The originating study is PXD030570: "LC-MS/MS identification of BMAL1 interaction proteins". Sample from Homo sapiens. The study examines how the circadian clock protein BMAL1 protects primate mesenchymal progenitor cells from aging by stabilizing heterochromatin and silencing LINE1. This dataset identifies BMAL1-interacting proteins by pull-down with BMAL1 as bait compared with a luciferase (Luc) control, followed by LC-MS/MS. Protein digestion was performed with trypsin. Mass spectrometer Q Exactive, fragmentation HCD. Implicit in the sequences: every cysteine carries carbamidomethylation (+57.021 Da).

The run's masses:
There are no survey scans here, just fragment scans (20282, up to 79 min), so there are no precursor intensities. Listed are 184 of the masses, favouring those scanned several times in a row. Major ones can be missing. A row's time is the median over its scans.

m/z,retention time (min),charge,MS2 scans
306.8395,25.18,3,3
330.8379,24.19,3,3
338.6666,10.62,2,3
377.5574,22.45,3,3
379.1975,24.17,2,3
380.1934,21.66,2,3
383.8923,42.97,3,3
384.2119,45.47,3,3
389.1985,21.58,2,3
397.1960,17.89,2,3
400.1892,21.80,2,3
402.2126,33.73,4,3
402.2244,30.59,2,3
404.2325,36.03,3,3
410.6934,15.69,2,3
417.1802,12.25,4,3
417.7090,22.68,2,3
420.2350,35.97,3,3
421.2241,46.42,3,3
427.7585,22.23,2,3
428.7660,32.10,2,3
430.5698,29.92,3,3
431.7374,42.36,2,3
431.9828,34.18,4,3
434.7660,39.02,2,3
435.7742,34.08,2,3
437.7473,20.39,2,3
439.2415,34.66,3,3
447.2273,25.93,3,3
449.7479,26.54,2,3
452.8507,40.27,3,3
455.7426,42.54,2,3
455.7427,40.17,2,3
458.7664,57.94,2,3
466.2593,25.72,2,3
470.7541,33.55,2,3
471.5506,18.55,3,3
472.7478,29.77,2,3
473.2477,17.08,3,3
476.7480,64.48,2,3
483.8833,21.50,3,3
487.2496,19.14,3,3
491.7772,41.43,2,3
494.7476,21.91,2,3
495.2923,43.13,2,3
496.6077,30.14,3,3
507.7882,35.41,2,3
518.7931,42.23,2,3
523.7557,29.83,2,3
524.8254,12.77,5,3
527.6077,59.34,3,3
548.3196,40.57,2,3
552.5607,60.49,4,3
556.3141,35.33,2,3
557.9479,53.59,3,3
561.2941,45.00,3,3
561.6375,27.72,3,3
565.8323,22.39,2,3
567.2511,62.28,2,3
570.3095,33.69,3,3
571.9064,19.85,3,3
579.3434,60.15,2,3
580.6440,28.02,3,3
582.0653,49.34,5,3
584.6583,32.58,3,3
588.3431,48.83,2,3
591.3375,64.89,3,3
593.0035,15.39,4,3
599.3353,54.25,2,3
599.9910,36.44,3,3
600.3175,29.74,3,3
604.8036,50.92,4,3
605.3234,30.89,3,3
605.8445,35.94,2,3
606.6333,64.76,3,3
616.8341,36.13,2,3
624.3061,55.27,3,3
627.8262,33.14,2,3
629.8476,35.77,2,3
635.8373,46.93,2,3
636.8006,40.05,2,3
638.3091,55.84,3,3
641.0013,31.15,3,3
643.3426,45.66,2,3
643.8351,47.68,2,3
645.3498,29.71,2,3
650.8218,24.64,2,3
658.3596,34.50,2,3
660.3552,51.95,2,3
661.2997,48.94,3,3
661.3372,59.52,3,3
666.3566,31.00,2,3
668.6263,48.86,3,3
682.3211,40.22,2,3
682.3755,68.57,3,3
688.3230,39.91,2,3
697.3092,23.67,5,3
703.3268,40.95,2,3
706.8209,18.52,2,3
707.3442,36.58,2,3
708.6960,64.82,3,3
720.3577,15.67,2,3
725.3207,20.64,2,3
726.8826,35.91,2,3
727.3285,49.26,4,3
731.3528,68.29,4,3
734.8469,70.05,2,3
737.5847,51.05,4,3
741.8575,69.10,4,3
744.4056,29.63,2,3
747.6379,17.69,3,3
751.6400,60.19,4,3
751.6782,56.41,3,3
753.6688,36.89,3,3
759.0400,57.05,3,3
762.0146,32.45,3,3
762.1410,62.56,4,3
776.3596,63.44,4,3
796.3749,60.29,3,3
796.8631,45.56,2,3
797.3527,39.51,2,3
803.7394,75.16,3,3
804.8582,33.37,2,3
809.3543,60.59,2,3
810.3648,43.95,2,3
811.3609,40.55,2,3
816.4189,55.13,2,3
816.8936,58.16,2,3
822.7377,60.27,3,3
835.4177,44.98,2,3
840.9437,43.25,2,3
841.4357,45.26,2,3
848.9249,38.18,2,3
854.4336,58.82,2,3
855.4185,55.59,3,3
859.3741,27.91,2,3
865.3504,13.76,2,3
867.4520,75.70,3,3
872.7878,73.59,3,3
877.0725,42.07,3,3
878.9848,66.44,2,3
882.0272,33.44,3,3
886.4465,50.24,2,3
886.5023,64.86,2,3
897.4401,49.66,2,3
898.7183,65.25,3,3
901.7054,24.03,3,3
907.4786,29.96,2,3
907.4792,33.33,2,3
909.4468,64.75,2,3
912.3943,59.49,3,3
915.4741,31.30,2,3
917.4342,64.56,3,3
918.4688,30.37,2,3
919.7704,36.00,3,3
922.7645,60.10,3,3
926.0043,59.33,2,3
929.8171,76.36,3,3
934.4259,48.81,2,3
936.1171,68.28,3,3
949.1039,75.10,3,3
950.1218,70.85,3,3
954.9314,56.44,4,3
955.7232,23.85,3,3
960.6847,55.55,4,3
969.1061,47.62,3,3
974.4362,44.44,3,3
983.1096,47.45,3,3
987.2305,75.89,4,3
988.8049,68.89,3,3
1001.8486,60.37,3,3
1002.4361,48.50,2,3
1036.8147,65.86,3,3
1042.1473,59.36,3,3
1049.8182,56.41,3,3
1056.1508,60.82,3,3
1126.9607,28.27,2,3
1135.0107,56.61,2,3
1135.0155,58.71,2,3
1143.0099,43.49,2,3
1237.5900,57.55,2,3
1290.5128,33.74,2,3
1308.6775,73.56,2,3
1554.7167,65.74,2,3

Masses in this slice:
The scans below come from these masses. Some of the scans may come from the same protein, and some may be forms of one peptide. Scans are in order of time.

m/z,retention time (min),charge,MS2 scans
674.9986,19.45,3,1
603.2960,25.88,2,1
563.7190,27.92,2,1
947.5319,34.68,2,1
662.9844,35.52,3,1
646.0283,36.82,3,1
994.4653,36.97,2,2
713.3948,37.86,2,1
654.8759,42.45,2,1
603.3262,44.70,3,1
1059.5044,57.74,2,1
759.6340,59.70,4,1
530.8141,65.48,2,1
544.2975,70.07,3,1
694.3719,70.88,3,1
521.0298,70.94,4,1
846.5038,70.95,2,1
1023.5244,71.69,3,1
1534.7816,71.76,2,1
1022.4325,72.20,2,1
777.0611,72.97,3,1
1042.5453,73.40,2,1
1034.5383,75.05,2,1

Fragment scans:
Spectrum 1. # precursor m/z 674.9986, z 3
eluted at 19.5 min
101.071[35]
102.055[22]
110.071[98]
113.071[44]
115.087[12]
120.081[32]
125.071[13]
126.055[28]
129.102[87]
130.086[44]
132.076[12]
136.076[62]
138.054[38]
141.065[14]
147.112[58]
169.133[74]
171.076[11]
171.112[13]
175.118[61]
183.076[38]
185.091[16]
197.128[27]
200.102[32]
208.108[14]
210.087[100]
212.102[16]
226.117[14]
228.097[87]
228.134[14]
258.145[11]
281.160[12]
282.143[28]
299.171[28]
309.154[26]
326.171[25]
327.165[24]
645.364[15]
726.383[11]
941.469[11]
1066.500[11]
Peptide call: [Delta:H(2)C(2)]-NSVQTPVENSTNSQHQVK
How sure: tentative, 40%
Runners-up: none
Source protein: Probable ATP-dependent RNA helicase DDX20 (DDX20, Q9UHI6), if the peptide is right
Annotated peaks:
* 147.112 = y1
* 726.383 = y6
* 941.469 = y8
* 141.065 = b1
* 228.097 = b2
* 327.165 = b3
* 129.102 = y1-H2O
* 130.086 = y1-NH3
* 210.087 = b2-H2O
* 309.154 = b3-H2O
* 113.071 = a1
* 200.102 = a2
* 299.171 = a3
* 169.133 = internal PV-CO
* 197.128 = internal PV
* 228.134 = internal VQ
* 326.171 = internal PVE
* 101.071 = immonium Q
* 102.055 = immonium E
* 110.071 = immonium H

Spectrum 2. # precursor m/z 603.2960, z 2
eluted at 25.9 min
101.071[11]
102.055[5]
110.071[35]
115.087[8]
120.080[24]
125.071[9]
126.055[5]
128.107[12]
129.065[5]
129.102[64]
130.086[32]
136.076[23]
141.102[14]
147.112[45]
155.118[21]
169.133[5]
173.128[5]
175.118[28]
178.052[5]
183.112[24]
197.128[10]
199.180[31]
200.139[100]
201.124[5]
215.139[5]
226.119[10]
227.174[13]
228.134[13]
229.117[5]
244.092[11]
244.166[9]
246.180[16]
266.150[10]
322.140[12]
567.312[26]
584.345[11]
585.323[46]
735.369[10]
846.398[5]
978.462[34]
Peptide call: NIDQCSEIVK
How sure: good, 90%
Runners-up: none
Source protein: DNA repair protein RAD50 (RAD50, Q92878)
Annotated peaks:
* 147.112 = y1
* 246.180 = y2
* 735.369 = y6
* 978.462 = y8
* 228.134 = b2
* 129.102 = y1-H2O
* 130.086 = y1-NH3
* 846.398 = y7-NH3
* 200.139 = a2
* 101.071 = immonium Q
* 102.055 = immonium E

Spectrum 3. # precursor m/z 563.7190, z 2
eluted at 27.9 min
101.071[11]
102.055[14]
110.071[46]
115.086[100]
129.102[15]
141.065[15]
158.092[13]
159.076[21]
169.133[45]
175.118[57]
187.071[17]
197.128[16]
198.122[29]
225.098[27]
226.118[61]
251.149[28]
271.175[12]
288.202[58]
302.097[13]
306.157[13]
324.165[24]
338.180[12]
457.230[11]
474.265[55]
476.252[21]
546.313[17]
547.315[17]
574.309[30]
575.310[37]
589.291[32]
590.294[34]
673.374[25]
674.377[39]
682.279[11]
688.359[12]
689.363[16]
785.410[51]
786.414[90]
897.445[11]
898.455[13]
Peptide call: GEEENMMMR
How sure: good, 90%
Runners-up: none
Source protein: Probable ATP-dependent RNA helicase DDX20 (DDX20, Q9UHI6)
Annotated peaks:
* 175.118 = y1
* 306.157 = y2
* 682.279 = y5
* 187.071 = b2
* 158.092 = y1-NH3
* 159.076 = a2
* 102.055 = immonium E

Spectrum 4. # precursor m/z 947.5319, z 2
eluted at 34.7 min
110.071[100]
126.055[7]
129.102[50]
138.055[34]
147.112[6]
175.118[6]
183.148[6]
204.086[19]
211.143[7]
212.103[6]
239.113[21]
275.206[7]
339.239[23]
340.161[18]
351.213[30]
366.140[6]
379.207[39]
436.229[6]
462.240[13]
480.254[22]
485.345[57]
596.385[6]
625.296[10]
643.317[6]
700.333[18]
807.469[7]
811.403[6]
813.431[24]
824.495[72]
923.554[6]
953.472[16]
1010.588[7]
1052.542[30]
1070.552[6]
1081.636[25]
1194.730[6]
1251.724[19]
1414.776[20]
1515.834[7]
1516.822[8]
Peptide call: AAVHTYGIASVPNQPLKK
How sure: firm, 99%
Runners-up: none
Source protein: Probable ATP-dependent RNA helicase DDX20 (DDX20, Q9UHI6)
Annotated peaks:
* 147.112 = y1
* 275.206 = y2
* 485.345 = y4
* 824.495 = y7
* 923.554 = y8
* 1010.588 = y9
* 1081.636 = y10
* 1194.730 = y11
* 1251.724 = y12
* 1414.776 = y13
* 1515.834 = y14
* 379.207 = b4
* 480.254 = b5
* 643.317 = b6
* 700.333 = b7
* 813.431 = b8
* 1070.552 = b11
* 129.102 = y1-H2O
* 596.385 = y5-NH3
* 807.469 = y7-NH3
* 462.240 = b5-H2O
* 625.296 = b6-H2O
* 953.472 = b10-H2O
* 1052.542 = b11-H2O
* 351.213 = a4
* 183.148 = internal PL-CO
* 211.143 = internal PL
* 212.103 = internal PN
* 239.113 = internal HT
* 339.239 = internal PLK
* 340.161 = internal PNQ
* 110.071 = immonium H

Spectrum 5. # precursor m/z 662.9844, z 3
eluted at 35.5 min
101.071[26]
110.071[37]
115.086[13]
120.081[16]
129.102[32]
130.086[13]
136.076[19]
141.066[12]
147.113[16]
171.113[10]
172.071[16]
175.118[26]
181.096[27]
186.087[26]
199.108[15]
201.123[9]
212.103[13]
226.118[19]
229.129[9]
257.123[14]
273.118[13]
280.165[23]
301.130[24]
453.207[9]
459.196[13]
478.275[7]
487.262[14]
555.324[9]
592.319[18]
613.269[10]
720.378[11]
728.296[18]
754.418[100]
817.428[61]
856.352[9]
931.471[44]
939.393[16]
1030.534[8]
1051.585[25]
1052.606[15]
Peptide call: HYTGPGDQTVNPQNGFVR
How sure: firm, 99%
Runners-up: none
Source protein: Probable ATP-dependent RNA helicase DDX20 (DDX20, Q9UHI6)
Annotated peaks:
* 175.118 = y1
* 478.275 = y4
* 592.319 = y5
* 720.378 = y6
* 817.428 = y7
* 931.471 = y8
* 1030.534 = y9
* 301.130 = b2
* 459.196 = b4
* 613.269 = b6
* 728.296 = b7
* 856.352 = b8
* 939.393 = b9-H2O
* 172.071 = internal NG
* 201.123 = internal TV
* 212.103 = internal NP
* 226.118 = internal PQ
* 101.071 = immonium Q
* 110.071 = immonium H
* 120.081 = immonium F
* 136.076 = immonium Y

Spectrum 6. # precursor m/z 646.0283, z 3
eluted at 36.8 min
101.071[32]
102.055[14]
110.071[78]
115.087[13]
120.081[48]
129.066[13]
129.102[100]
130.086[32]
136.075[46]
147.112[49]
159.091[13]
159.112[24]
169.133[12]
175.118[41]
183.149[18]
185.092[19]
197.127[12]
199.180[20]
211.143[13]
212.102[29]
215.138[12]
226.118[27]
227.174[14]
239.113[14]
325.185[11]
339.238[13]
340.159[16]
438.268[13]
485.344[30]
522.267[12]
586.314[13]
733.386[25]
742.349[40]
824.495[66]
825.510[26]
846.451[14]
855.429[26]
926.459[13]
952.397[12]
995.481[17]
Peptide call: [Acetyl]-AAVHTYGIASVPNQPLKK
How sure: speculative, 35%
Runners-up: none
Source protein: Probable ATP-dependent RNA helicase DDX20 (DDX20, Q9UHI6), if the peptide is right
Annotated peaks:
* 147.112 = y1
* 485.344 = y4
* 824.495 = y7
* 185.092 = b2
* 522.267 = b5
* 742.349 = b7
* 855.429 = b8
* 926.459 = b9
* 129.102 = y1-H2O
* 130.086 = y1-NH3
* 995.481 = b10-H2O
* 169.133 = internal VP-CO
* 183.149 = internal PL-CO
* 197.127 = internal VP
* 211.143 = internal PL
* 212.102 = internal PN
* 226.118 = internal QP
* 239.113 = internal HT
* 339.238 = internal PLK
* 340.159 = internal PNQ
* 101.071 = immonium Q
* 110.071 = immonium H
* 136.075 = immonium Y

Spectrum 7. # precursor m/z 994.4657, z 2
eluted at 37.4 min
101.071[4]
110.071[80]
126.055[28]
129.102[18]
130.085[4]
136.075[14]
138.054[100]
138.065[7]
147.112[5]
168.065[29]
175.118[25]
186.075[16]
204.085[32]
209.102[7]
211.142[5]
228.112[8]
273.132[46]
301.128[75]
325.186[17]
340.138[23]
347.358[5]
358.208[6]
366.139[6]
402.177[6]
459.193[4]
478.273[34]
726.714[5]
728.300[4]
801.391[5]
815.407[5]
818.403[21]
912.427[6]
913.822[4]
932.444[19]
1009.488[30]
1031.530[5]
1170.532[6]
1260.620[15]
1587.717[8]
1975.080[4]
Compared with scan 5, the neutral mass is about 0.99 Da heavier. Shared peaks include scan 5's b2, b4, b7, y1 and y4. Moved by the same mass: that scan's y7 to 818.403, y8 to 932.444, y9 to 1031.530.
Peptide call: HYTGPGDQTVNPQN[Deamidated]GFVR
How sure: firm, 98%
Runners-up: none
Source protein: Probable ATP-dependent RNA helicase DDX20 (DDX20, Q9UHI6)
Annotated peaks:
* 175.118 = y1
* 478.273 = y4
* 818.403 = y7
* 932.444 = y8
* 1031.530 = y9
* 1260.620 = y11
* 301.128 = b2
* 402.177 = b3
* 459.193 = b4
* 728.300 = b7
* 1170.532 = b11
* 801.391 = y7-NH3
* 273.132 = a2
* 101.071 = immonium Q
* 110.071 = immonium H
* 136.075 = immonium Y

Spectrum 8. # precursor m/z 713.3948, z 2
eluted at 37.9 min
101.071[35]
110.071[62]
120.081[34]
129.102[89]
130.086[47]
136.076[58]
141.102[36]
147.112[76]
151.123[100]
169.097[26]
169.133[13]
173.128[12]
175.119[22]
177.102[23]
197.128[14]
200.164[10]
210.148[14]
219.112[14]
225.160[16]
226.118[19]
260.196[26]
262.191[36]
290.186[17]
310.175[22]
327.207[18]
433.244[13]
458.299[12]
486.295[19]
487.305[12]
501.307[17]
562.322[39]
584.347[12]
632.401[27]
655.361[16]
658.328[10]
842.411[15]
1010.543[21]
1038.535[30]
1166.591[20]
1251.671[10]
Peptide call: [Delta:H(2)C(2)]-AAGFERPSPVQLK
How sure: fair, 75%
Runners-up: none
Source protein: Probable ATP-dependent RNA helicase DDX20 (DDX20, Q9UHI6), if the peptide is right
Annotated peaks:
* 147.112 = y1
* 260.196 = y2
* 169.097 = b2
* 226.118 = b3
* 658.328 = b6
* 842.411 = b8
* 1038.535 = b10
* 1166.591 = b11
* 129.102 = y1-H2O
* 130.086 = y1-NH3
* 141.102 = a2
* 1010.543 = a10
* 101.071 = immonium Q
* 120.081 = immonium F

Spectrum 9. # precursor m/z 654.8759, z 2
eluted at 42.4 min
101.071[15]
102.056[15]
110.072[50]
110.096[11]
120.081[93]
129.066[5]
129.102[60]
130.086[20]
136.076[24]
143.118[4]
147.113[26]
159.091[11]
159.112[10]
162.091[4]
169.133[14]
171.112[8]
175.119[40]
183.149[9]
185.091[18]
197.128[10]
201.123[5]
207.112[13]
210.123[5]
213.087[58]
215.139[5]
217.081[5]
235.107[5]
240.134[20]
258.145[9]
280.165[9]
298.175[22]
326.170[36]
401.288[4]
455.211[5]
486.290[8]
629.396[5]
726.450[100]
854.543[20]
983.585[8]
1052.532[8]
Peptide call: [Delta:H(2)C(2)]-EGLEKPVEIIR
How sure: good, 90%
Runners-up: none
Source protein: Probable ATP-dependent RNA helicase DDX20 (DDX20, Q9UHI6)
Annotated peaks:
* 175.119 = y1
* 401.288 = y3
* 629.396 = y5
* 726.450 = y6
* 854.543 = y7
* 983.585 = y8
* 213.087 = b2
* 326.170 = b3
* 455.211 = b4
* 185.091 = a2
* 298.175 = a3
* 102.056 = immonium E

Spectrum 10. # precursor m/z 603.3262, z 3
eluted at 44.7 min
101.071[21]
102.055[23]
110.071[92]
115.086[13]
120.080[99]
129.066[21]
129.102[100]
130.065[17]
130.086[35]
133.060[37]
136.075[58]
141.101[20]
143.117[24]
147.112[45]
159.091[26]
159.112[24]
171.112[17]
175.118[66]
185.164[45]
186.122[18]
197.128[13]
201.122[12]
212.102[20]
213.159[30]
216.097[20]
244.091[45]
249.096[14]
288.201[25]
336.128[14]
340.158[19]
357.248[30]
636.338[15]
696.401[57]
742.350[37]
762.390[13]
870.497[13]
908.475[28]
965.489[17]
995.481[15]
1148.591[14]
Peptide call: [Acetyl]-AAVHTYGIASVPNQPLK
How sure: speculative, 30%
Runners-up: none
Source protein: Probable ATP-dependent RNA helicase DDX20 (DDX20, Q9UHI6), if the peptide is right
Annotated peaks:
* 147.112 = y1
* 357.248 = y3
* 696.401 = y6
* 742.350 = b7
* 129.102 = y1-H2O
* 130.086 = y1-NH3
* 908.475 = b9-H2O
* 995.481 = b10-H2O
* 101.071 = immonium Q
* 110.071 = immonium H
* 136.075 = immonium Y

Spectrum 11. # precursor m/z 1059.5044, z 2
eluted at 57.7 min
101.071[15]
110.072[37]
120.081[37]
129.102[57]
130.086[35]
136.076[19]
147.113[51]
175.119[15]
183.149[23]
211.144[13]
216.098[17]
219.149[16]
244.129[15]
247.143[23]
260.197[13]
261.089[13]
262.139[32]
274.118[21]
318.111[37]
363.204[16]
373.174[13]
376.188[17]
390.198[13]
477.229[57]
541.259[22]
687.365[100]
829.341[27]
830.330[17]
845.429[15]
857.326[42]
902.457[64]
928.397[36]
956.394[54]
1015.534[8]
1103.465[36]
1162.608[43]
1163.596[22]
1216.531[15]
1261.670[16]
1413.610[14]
Peptide call: MEGLECHVFIGGTPLSQDK
How sure: firm, 99%
Runners-up: none
Source protein: Probable ATP-dependent RNA helicase DDX20 (DDX20, Q9UHI6)
Annotated peaks:
* 147.113 = y1
* 262.139 = y2
* 390.198 = y3
* 477.229 = y4
* 687.365 = y6
* 845.429 = y8
* 902.457 = y9
* 1015.534 = y10
* 1162.608 = y11
* 1261.670 = y12
* 261.089 = b2
* 318.111 = b3
* 857.326 = b7
* 956.394 = b8
* 1103.465 = b9
* 129.102 = y1-H2O
* 130.086 = y1-NH3
* 244.129 = y2-H2O
* 373.174 = y3-NH3
* 928.397 = a8
* 183.149 = internal PL-CO
* 211.144 = internal PL
* 216.098 = internal SQ
* 219.149 = internal VF-CO
* 247.143 = internal VF
* 541.259 = internal PLSQD
* 101.071 = immonium Q
* 110.072 = immonium H
* 120.081 = immonium F

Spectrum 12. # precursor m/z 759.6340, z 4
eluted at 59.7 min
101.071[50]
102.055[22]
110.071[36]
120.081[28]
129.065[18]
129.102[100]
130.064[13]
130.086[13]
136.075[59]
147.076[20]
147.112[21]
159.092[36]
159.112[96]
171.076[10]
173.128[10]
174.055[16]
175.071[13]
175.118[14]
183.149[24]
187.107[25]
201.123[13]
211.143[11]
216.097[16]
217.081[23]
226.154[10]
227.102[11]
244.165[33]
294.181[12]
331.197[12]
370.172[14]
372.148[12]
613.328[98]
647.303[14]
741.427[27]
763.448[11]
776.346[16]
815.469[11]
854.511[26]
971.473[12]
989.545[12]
Peptide call: APLRPEVPEIQECPIAQESLESQEQR at M+2
How sure: tentative, 60%
Runners-up: none
Source protein: Gem-associated protein 7 (GEMIN7, Q9H840), if the peptide is right
Annotated peaks:
* 175.118 = y1
* 647.303 = y5
* 776.346 = y6
* 763.448 = b7
* 989.545 = b9
* 101.071 = immonium Q
* 102.055 = immonium E

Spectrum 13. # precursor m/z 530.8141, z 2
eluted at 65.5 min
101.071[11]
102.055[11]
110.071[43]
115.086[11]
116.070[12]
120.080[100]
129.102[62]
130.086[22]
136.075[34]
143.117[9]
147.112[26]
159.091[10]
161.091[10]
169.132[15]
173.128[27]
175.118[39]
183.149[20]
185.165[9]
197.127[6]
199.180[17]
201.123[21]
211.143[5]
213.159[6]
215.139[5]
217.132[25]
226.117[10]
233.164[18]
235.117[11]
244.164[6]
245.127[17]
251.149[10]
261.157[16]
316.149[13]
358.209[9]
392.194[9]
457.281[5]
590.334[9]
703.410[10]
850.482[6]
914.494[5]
Peptide call: LPFIVVMNK
How sure: firm, 99%
Runners-up: none
Source protein: GPN-loop GTPase 1 (GPN1, Q9HCN4)
Annotated peaks:
* 147.112 = y1
* 261.157 = y2
* 392.194 = y3
* 590.334 = y5
* 703.410 = y6
* 850.482 = y7
* 211.143 = b2
* 358.209 = b3
* 129.102 = y1-H2O
* 130.086 = y1-NH3
* 183.149 = a2
* 457.281 = internal PFIV
* 120.080 = immonium F

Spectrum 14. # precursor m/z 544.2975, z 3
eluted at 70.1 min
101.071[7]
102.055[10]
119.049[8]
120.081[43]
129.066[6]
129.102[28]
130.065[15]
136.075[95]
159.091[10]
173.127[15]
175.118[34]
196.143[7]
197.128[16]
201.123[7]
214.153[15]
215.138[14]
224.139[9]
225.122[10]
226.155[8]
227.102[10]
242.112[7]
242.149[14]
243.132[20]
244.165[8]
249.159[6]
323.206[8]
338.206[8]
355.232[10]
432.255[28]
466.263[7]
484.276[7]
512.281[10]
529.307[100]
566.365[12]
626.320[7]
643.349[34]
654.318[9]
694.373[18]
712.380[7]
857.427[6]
Peptide call: QLIELDYLNPGSIR
How sure: firm, 99%
Runners-up: none
Source protein: Probable ATP-dependent RNA helicase DDX20 (DDX20, Q9UHI6)
Annotated peaks:
* 175.118 = y1
* 432.255 = y4
* 529.307 = y5
* 643.349 = y6
* 242.149 = b2
* 355.232 = b3
* 484.276 = b4
* 712.380 = b6
* 512.281 = y5-NH3
* 626.320 = y6-NH3
* 224.139 = b2-H2O
* 225.122 = b2-NH3
* 338.206 = b3-NH3
* 466.263 = b4-H2O
* 694.373 = b6-H2O
* 101.071 = a1
* 214.153 = a2
* 173.127 = internal SI-CO
* 201.123 = internal SI
* 215.138 = internal IE-CO
* 242.112 = internal PGS
* 243.132 = internal IE
* 102.055 = immonium E
* 136.075 = immonium Y

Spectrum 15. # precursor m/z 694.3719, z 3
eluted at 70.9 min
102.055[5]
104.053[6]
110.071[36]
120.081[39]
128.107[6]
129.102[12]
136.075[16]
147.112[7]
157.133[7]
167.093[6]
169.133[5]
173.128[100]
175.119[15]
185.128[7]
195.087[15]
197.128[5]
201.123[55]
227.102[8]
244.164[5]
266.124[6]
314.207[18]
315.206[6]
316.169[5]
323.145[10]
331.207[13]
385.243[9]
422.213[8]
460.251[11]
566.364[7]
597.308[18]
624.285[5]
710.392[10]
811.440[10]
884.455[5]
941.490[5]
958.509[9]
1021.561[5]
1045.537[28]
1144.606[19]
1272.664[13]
Peptide call: SLLAMVGHQVSFTLHEGVR
How sure: firm, 99%
Runners-up: none
Source protein: Gem-associated protein 7 (GEMIN7, Q9H840)
Annotated peaks:
* 175.119 = y1
* 331.207 = y3
* 460.251 = y4
* 597.308 = y5
* 710.392 = y6
* 811.440 = y7
* 958.509 = y8
* 1045.537 = y9
* 1144.606 = y10
* 1272.664 = y11
* 884.455 = y16^2
* 201.123 = b2
* 314.207 = b3
* 385.243 = b4
* 941.490 = y8-NH3
* 173.128 = a2
* 157.133 = internal LA-CO
* 167.093 = internal GH-CO
* 185.128 = internal LA
* 195.087 = internal GH
* 266.124 = internal HQ
* 316.169 = internal LAM
* 323.145 = internal GHQ
* 422.213 = internal VGHQ
* 102.055 = immonium E
* 104.053 = immonium M
* 110.071 = immonium H
* 120.081 = immonium F

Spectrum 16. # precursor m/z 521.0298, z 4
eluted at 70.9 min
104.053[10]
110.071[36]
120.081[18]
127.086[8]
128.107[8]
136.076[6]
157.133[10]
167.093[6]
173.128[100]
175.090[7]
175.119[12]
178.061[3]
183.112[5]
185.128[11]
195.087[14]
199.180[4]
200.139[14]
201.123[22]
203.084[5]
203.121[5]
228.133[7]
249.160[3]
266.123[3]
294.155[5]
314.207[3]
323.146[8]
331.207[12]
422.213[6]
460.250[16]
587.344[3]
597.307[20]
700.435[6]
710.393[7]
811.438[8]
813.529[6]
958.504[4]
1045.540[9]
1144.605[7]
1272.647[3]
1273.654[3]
The same neutral mass as scan 15, in a different charge state and at about the same time. Shared peaks include that scan's y3, y4, y5, y6, y7, y8, y9 and y10.
Peptide call: SLLAMVGHQVSFTLHEGVR
How sure: firm, 99%
Runners-up: none
Source protein: Gem-associated protein 7 (GEMIN7, Q9H840)
Annotated peaks:
* 175.119 = y1
* 331.207 = y3
* 460.250 = y4
* 597.307 = y5
* 710.393 = y6
* 811.438 = y7
* 958.504 = y8
* 1045.540 = y9
* 1144.605 = y10
* 201.123 = b2
* 314.207 = b3
* 183.112 = b2-H2O
* 173.128 = a2
* 157.133 = internal LA-CO
* 167.093 = internal GH-CO
* 175.090 = internal AM-CO
* 185.128 = internal LA
* 195.087 = internal GH
* 200.139 = internal QV-CO
* 203.084 = internal AM
* 228.133 = internal QV
* 266.123 = internal HQ
* 294.155 = internal VGH
* 323.146 = internal GHQ
* 422.213 = internal VGHQ
* 104.053 = immonium M
* 110.071 = immonium H
* 120.081 = immonium F

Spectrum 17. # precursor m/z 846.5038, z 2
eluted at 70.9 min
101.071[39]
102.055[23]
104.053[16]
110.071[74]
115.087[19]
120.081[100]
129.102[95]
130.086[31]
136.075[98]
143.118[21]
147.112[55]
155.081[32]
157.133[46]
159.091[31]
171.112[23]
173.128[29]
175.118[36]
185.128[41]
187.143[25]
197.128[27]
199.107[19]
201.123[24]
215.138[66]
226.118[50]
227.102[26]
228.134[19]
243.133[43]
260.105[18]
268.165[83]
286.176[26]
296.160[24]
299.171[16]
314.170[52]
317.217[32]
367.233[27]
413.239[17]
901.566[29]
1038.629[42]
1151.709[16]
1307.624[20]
Peptide call: EIAVQIHSVITAIGIK
How sure: firm, 99%
Runners-up: none
Source protein: Probable ATP-dependent RNA helicase DDX20 (DDX20, Q9UHI6)
Annotated peaks:
* 147.112 = y1
* 317.217 = y3
* 901.566 = y9
* 1038.629 = y10
* 1151.709 = y11
* 243.133 = b2
* 314.170 = b3
* 413.239 = b4
* 129.102 = y1-H2O
* 130.086 = y1-NH3
* 296.160 = b3-H2O
* 102.055 = a1
* 215.138 = a2
* 286.176 = a3
* 299.171 = internal AVQ
* 101.071 = immonium Q
* 110.071 = immonium H

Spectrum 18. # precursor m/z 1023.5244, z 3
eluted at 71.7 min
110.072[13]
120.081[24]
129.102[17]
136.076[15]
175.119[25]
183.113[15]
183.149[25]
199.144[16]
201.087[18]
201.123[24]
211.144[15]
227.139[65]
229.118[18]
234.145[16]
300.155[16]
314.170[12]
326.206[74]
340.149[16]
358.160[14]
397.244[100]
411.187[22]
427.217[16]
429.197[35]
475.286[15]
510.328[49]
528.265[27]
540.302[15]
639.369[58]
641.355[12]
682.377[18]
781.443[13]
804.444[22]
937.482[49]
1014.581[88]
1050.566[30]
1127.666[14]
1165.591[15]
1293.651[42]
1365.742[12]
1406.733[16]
Peptide call: EVEAVIPDHCIFASNTSALPISEIAAVSK
How sure: good, 90%
Runners-up: none
Source protein: Trifunctional enzyme subunit alpha, mitochondrial (HADHA, P40939)
Annotated peaks:
* 234.145 = y2
* 475.286 = y5
* 804.444 = y8
* 1014.581 = y10
* 1127.666 = y11
* 229.118 = b2
* 358.160 = b3
* 429.197 = b4
* 528.265 = b5
* 641.355 = b6
* 129.102 = y1-H2O
* 340.149 = b3-H2O
* 411.187 = b4-H2O
* 201.123 = a2
* 300.155 = internal VEA
* 314.170 = internal EIA
* 427.217 = internal PISE
* 540.302 = internal PISEI
* 110.072 = immonium H
* 120.081 = immonium F

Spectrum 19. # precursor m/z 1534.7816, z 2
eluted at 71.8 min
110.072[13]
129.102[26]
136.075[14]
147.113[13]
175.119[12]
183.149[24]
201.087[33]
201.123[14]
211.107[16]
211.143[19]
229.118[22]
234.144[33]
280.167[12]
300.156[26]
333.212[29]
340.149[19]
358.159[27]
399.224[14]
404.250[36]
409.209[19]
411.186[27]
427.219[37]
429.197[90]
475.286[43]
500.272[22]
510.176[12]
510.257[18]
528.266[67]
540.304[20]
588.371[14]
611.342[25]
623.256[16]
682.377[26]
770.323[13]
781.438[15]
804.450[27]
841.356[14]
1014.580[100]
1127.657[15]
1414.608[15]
The same neutral mass as scan 18, at another charge and at about the same time. The peaks in common include scan 18's b3, b4, b5, y2, y5, y8, y10 and y11.
Peptide call: EVEAVIPDHCIFASNTSALPISEIAAVSK
How sure: good, 90%
Runners-up: none
Source protein: Trifunctional enzyme subunit alpha, mitochondrial (HADHA, P40939)
Annotated peaks:
* 147.113 = y1
* 234.144 = y2
* 333.212 = y3
* 404.250 = y4
* 475.286 = y5
* 588.371 = y6
* 804.450 = y8
* 1014.580 = y10
* 1127.657 = y11
* 229.118 = b2
* 358.159 = b3
* 429.197 = b4
* 528.266 = b5
* 129.102 = y1-H2O
* 211.107 = b2-H2O
* 340.149 = b3-H2O
* 411.186 = b4-H2O
* 510.257 = b5-H2O
* 201.123 = a2
* 500.272 = a5
* 183.149 = internal IP-CO
* 201.087 = internal EA
* 211.143 = internal IP
* 300.156 = internal VEA
* 399.224 = internal VEAV
* 427.219 = internal PISE
* 510.176 = internal PDHC
* 540.304 = internal PISEI
* 611.342 = internal PISEIA
* 623.256 = internal PDHCI
* 770.323 = internal PDHCIF
* 110.072 = immonium H

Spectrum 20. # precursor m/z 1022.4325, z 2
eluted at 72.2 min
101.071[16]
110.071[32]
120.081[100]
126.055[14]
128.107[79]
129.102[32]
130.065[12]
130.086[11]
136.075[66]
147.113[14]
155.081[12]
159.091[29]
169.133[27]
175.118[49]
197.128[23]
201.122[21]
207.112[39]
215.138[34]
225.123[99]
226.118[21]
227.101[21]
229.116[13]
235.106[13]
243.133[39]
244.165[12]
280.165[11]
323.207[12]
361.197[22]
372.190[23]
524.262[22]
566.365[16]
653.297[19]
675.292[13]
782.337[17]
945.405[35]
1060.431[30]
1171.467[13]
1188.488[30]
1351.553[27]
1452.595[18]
Peptide call: [Acetyl]-LSFSDTYQDYEEYWR
How sure: good, 85%
Runners-up: none
Source protein: Probable ATP-dependent RNA helicase DDX20 (DDX20, Q9UHI6)
Annotated peaks:
* 175.118 = y1
* 361.197 = y2
* 524.262 = y3
* 653.297 = y4
* 782.337 = y5
* 945.405 = y6
* 1060.431 = y7
* 1188.488 = y8
* 1351.553 = y9
* 1452.595 = y10
* 243.133 = b2
* 1171.467 = y8-NH3
* 225.123 = b2-H2O
* 372.190 = b3-H2O
* 675.292 = b6-H2O
* 128.107 = a1
* 215.138 = a2
* 207.112 = internal SF-CO
* 235.106 = internal SF
* 101.071 = immonium Q
* 120.081 = immonium F
* 136.075 = immonium Y
* 159.091 = immonium W

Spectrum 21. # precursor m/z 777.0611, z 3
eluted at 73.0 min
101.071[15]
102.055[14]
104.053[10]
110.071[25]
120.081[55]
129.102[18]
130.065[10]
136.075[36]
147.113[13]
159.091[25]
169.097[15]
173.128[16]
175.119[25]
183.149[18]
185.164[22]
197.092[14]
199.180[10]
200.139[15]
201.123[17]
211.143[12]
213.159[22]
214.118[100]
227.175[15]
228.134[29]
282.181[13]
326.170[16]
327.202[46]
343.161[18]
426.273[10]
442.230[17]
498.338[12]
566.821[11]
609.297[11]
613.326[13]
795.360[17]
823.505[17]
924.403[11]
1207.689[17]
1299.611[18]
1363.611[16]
Peptide call: VNLVVNLDVPLDWETYM[Oxidation]HR
How sure: good, 90%
Runners-up: none
Source protein: Probable ATP-dependent RNA helicase DDX20 (DDX20, Q9UHI6)
Annotated peaks:
* 175.119 = y1
* 1363.611 = y10
* 214.118 = b2
* 327.202 = b3
* 426.273 = b4
* 1299.611 = y10-CH4SO
* 197.092 = b2-NH3
* 326.170 = internal PLD
* 343.161 = internal NLD
* 442.230 = internal VNLD
* 102.055 = immonium E
* 104.053 = immonium M
* 110.071 = immonium H
* 136.075 = immonium Y
* 159.091 = immonium W

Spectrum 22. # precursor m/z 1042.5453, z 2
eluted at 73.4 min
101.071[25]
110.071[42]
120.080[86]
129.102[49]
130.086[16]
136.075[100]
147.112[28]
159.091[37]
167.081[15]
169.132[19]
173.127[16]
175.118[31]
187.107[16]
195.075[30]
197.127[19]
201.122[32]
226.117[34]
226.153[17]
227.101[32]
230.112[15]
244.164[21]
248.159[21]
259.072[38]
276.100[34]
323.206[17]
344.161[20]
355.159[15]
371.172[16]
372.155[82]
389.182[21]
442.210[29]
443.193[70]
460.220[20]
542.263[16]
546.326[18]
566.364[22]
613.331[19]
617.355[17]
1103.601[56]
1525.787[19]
Peptide call: QM[Oxidation]LAVSATYPEFLANALTK
How sure: firm, 99%
Runners-up: none
Source protein: Probable ATP-dependent RNA helicase DDX20 (DDX20, Q9UHI6)
Annotated peaks:
* 147.112 = y1
* 248.159 = y2
* 546.326 = y5
* 617.355 = y6
* 1103.601 = y10
* 1525.787 = y14
* 276.100 = b2
* 389.182 = b3
* 460.220 = b4
* 129.102 = y1-H2O
* 130.086 = y1-NH3
* 259.072 = b2-NH3
* 371.172 = b3-H2O
* 372.155 = b3-NH3
* 442.210 = b4-H2O
* 443.193 = b4-NH3
* 542.263 = b5-NH3
* 101.071 = a1
* 187.107 = internal VS
* 227.101 = internal PE
* 120.080 = immonium F
* 136.075 = immonium Y

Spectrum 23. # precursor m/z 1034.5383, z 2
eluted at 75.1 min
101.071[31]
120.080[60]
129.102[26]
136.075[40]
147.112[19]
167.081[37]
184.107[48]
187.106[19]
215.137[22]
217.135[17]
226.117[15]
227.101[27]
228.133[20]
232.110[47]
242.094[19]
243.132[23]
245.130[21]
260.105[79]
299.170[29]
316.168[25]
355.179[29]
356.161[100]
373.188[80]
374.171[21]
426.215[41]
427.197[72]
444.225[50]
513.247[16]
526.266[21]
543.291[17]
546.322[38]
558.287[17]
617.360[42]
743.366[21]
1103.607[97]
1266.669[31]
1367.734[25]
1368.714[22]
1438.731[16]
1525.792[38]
Against scan 22, this peptide measures about 16.01 Da lighter. Recurring here: scan 22's y1, y5, y6, y10 and y14.
Peptide call: QMLAVSATYPEFLANALTK
How sure: firm, 99%
Runners-up: none
Source protein: Probable ATP-dependent RNA helicase DDX20 (DDX20, Q9UHI6)
Annotated peaks:
* 147.112 = y1
* 546.322 = y5
* 617.360 = y6
* 1103.607 = y10
* 1266.669 = y11
* 1367.734 = y12
* 1438.731 = y13
* 1525.792 = y14
* 260.105 = b2
* 373.188 = b3
* 444.225 = b4
* 543.291 = b5
* 129.102 = y1-H2O
* 242.094 = b2-H2O
* 355.179 = b3-H2O
* 356.161 = b3-NH3
* 426.215 = b4-H2O
* 427.197 = b4-NH3
* 526.266 = b5-NH3
* 101.071 = a1
* 232.110 = a2
* 187.106 = internal VS
* 215.137 = internal LT
* 217.135 = internal ML-CO
* 227.101 = internal PE
* 245.130 = internal ML
* 299.170 = internal LAN
* 316.168 = internal MLA
* 374.171 = internal PEF
* 558.287 = internal PEFLA
* 120.080 = immonium F
* 136.075 = immonium Y

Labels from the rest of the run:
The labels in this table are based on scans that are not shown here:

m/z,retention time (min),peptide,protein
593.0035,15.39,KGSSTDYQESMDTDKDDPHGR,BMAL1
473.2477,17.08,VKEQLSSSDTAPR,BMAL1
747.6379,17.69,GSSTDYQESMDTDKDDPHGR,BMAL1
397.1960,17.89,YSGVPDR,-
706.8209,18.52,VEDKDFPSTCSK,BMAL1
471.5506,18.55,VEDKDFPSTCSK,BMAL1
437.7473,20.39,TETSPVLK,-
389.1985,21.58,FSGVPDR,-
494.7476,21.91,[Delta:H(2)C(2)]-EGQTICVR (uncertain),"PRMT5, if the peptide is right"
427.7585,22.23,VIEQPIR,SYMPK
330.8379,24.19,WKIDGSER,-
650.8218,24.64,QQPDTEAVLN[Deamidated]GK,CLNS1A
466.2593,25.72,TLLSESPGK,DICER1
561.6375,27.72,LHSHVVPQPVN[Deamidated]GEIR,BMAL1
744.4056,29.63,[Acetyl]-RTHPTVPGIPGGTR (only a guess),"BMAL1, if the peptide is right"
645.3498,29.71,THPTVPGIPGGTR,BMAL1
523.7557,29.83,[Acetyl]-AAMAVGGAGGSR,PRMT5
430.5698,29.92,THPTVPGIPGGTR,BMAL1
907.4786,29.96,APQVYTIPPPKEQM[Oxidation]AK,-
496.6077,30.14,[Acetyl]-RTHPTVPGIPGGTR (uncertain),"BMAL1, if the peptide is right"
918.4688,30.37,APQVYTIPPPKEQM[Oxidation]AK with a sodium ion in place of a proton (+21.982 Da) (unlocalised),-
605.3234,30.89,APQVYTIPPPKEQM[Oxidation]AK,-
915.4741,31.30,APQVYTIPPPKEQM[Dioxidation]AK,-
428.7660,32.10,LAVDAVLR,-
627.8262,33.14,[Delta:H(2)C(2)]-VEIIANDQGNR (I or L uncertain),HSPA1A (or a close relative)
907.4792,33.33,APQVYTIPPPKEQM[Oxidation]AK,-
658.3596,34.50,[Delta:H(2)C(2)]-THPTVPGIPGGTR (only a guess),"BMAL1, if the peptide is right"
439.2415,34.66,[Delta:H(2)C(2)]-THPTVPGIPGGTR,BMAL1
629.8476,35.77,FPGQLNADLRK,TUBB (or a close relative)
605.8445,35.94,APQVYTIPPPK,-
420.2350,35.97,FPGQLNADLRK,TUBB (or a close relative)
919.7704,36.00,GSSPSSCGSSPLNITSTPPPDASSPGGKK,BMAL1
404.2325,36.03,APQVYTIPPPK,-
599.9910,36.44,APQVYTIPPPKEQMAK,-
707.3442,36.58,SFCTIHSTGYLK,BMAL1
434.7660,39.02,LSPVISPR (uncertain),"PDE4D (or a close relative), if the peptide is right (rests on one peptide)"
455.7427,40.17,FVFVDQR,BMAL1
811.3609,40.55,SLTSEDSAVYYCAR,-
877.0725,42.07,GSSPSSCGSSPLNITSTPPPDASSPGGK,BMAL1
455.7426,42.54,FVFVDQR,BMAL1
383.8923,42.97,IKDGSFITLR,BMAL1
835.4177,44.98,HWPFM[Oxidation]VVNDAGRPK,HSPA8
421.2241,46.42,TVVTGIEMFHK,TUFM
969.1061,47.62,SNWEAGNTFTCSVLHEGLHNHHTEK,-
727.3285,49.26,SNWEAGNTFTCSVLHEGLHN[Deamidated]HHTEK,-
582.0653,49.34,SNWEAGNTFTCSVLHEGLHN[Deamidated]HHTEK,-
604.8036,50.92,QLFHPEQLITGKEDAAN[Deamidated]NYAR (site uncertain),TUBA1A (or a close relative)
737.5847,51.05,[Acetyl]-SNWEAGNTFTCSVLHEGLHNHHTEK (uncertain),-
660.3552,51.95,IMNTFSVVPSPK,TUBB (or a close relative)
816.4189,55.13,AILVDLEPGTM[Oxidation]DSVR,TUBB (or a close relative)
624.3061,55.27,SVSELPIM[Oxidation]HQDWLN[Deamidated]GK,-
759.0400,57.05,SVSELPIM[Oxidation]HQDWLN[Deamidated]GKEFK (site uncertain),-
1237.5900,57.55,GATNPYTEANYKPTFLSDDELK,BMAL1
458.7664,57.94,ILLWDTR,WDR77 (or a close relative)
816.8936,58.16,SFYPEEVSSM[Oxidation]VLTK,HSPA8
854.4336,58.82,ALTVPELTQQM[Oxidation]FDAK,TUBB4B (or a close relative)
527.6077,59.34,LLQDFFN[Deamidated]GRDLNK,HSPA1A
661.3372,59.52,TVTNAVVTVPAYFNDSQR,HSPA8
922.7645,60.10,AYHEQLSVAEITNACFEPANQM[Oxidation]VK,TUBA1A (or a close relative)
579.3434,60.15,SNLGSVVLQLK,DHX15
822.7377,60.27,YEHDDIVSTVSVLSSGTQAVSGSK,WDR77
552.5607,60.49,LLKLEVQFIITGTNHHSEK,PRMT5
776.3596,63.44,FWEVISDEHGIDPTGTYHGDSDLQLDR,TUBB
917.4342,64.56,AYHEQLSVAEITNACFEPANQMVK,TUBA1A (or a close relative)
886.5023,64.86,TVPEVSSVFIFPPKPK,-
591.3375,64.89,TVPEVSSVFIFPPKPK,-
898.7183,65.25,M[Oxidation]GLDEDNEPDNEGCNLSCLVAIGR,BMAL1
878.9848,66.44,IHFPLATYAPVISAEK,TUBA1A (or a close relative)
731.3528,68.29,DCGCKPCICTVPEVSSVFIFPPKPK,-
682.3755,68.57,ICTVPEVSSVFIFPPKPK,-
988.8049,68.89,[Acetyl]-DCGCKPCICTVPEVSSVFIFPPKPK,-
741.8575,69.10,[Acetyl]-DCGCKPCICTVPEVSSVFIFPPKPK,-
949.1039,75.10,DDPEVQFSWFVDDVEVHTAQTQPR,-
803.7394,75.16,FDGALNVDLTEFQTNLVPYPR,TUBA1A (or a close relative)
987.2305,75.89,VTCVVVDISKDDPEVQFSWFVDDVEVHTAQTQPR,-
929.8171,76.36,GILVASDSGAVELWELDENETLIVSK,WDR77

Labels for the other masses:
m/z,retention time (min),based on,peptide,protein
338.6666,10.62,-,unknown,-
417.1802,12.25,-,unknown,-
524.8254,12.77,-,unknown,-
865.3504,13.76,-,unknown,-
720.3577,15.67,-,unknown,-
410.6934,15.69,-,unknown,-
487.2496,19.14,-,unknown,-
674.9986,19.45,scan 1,[Delta:H(2)C(2)]-NSVQTPVENSTNSQHQVK (only a guess),"DDX20, if the peptide is right"
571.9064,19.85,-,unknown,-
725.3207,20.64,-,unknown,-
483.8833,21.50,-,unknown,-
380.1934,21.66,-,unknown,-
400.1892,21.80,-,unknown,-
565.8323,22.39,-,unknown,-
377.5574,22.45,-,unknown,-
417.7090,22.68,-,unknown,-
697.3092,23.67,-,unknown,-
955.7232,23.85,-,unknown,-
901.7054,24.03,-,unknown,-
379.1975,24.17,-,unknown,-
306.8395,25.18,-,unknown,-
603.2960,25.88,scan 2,NIDQCSEIVK,RAD50
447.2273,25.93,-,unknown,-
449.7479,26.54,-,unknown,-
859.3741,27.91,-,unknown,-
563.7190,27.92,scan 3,GEEENMMMR,DDX20
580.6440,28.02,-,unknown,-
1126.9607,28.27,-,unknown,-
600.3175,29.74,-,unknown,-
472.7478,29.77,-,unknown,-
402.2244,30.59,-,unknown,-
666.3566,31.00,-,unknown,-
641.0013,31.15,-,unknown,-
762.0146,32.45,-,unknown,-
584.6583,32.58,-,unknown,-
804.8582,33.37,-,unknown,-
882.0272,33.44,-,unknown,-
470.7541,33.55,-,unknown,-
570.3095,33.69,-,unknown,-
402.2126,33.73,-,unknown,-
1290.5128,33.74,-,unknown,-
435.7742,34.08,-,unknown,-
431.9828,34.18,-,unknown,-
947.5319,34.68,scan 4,AAVHTYGIASVPNQPLKK,DDX20
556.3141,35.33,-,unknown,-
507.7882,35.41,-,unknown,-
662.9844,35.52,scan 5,HYTGPGDQTVNPQNGFVR,DDX20
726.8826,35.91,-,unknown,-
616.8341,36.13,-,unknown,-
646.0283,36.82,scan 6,[Acetyl]-AAVHTYGIASVPNQPLKK (only a guess),"DDX20, if the peptide is right"
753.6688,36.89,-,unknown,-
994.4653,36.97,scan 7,HYTGPGDQTVNPQN[Deamidated]GFVR,DDX20
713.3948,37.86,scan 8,[Delta:H(2)C(2)]-AAGFERPSPVQLK (uncertain),"DDX20, if the peptide is right"
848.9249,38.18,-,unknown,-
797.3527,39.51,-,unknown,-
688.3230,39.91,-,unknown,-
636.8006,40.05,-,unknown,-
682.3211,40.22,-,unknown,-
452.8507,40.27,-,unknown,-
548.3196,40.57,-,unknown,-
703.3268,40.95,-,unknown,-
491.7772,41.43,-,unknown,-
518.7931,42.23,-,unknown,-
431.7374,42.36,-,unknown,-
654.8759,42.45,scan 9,[Delta:H(2)C(2)]-EGLEKPVEIIR,DDX20
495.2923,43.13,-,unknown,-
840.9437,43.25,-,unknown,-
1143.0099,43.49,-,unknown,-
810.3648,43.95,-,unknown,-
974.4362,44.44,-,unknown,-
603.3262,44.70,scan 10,[Acetyl]-AAVHTYGIASVPNQPLK (only a guess),"DDX20, if the peptide is right"
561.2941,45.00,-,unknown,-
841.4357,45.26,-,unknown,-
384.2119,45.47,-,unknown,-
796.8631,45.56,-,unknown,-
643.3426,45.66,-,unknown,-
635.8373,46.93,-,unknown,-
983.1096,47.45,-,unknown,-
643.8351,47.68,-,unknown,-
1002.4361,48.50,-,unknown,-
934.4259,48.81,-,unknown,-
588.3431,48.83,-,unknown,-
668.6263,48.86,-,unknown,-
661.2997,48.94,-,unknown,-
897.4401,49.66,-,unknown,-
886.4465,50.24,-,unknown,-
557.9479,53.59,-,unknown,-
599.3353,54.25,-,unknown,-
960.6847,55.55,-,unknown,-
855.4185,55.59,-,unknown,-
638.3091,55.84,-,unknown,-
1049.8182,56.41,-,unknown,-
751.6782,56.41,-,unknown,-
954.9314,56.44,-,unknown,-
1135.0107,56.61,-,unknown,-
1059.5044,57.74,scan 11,MEGLECHVFIGGTPLSQDK,DDX20
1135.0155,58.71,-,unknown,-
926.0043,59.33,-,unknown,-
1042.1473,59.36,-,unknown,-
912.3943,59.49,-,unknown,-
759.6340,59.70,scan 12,APLRPEVPEIQECPIAQESLESQEQR at M+2 (uncertain),"GEMIN7, if the peptide is right"
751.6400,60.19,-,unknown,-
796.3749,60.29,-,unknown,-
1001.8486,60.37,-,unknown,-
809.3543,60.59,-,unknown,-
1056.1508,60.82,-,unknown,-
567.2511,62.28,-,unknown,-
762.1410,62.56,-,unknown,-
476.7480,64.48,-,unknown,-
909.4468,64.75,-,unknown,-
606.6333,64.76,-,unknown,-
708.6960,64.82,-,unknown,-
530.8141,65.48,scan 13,LPFIVVMNK,GPN1
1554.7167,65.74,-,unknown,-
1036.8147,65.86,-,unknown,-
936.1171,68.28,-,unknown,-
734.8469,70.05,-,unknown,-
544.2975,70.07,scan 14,QLIELDYLNPGSIR,DDX20
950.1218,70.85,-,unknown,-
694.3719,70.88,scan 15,SLLAMVGHQVSFTLHEGVR,GEMIN7
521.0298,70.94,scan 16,SLLAMVGHQVSFTLHEGVR,GEMIN7
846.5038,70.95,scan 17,EIAVQIHSVITAIGIK,DDX20
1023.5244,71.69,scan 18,EVEAVIPDHCIFASNTSALPISEIAAVSK,HADHA
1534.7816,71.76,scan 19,EVEAVIPDHCIFASNTSALPISEIAAVSK,HADHA
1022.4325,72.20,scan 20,[Acetyl]-LSFSDTYQDYEEYWR,DDX20
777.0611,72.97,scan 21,VNLVVNLDVPLDWETYM[Oxidation]HR,DDX20
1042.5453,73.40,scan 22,QM[Oxidation]LAVSATYPEFLANALTK,DDX20
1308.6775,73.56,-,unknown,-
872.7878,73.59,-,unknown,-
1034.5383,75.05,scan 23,QMLAVSATYPEFLANALTK,DDX20
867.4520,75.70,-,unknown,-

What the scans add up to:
- Scans 3, 4, 5, 7, 9, 11, 14, 17, 20, 21, 22 and 23: 10 peptides of Probable ATP-dependent RNA helicase DDX20 (DDX20, Q9UHI6). These scans cover residues 141-175, 193-206, 238-256, 378-396, 416-424, 457-474, 604-632 and 764-778 of its 824 residues. Scans 1, 6, 8 and 10 may belong here too.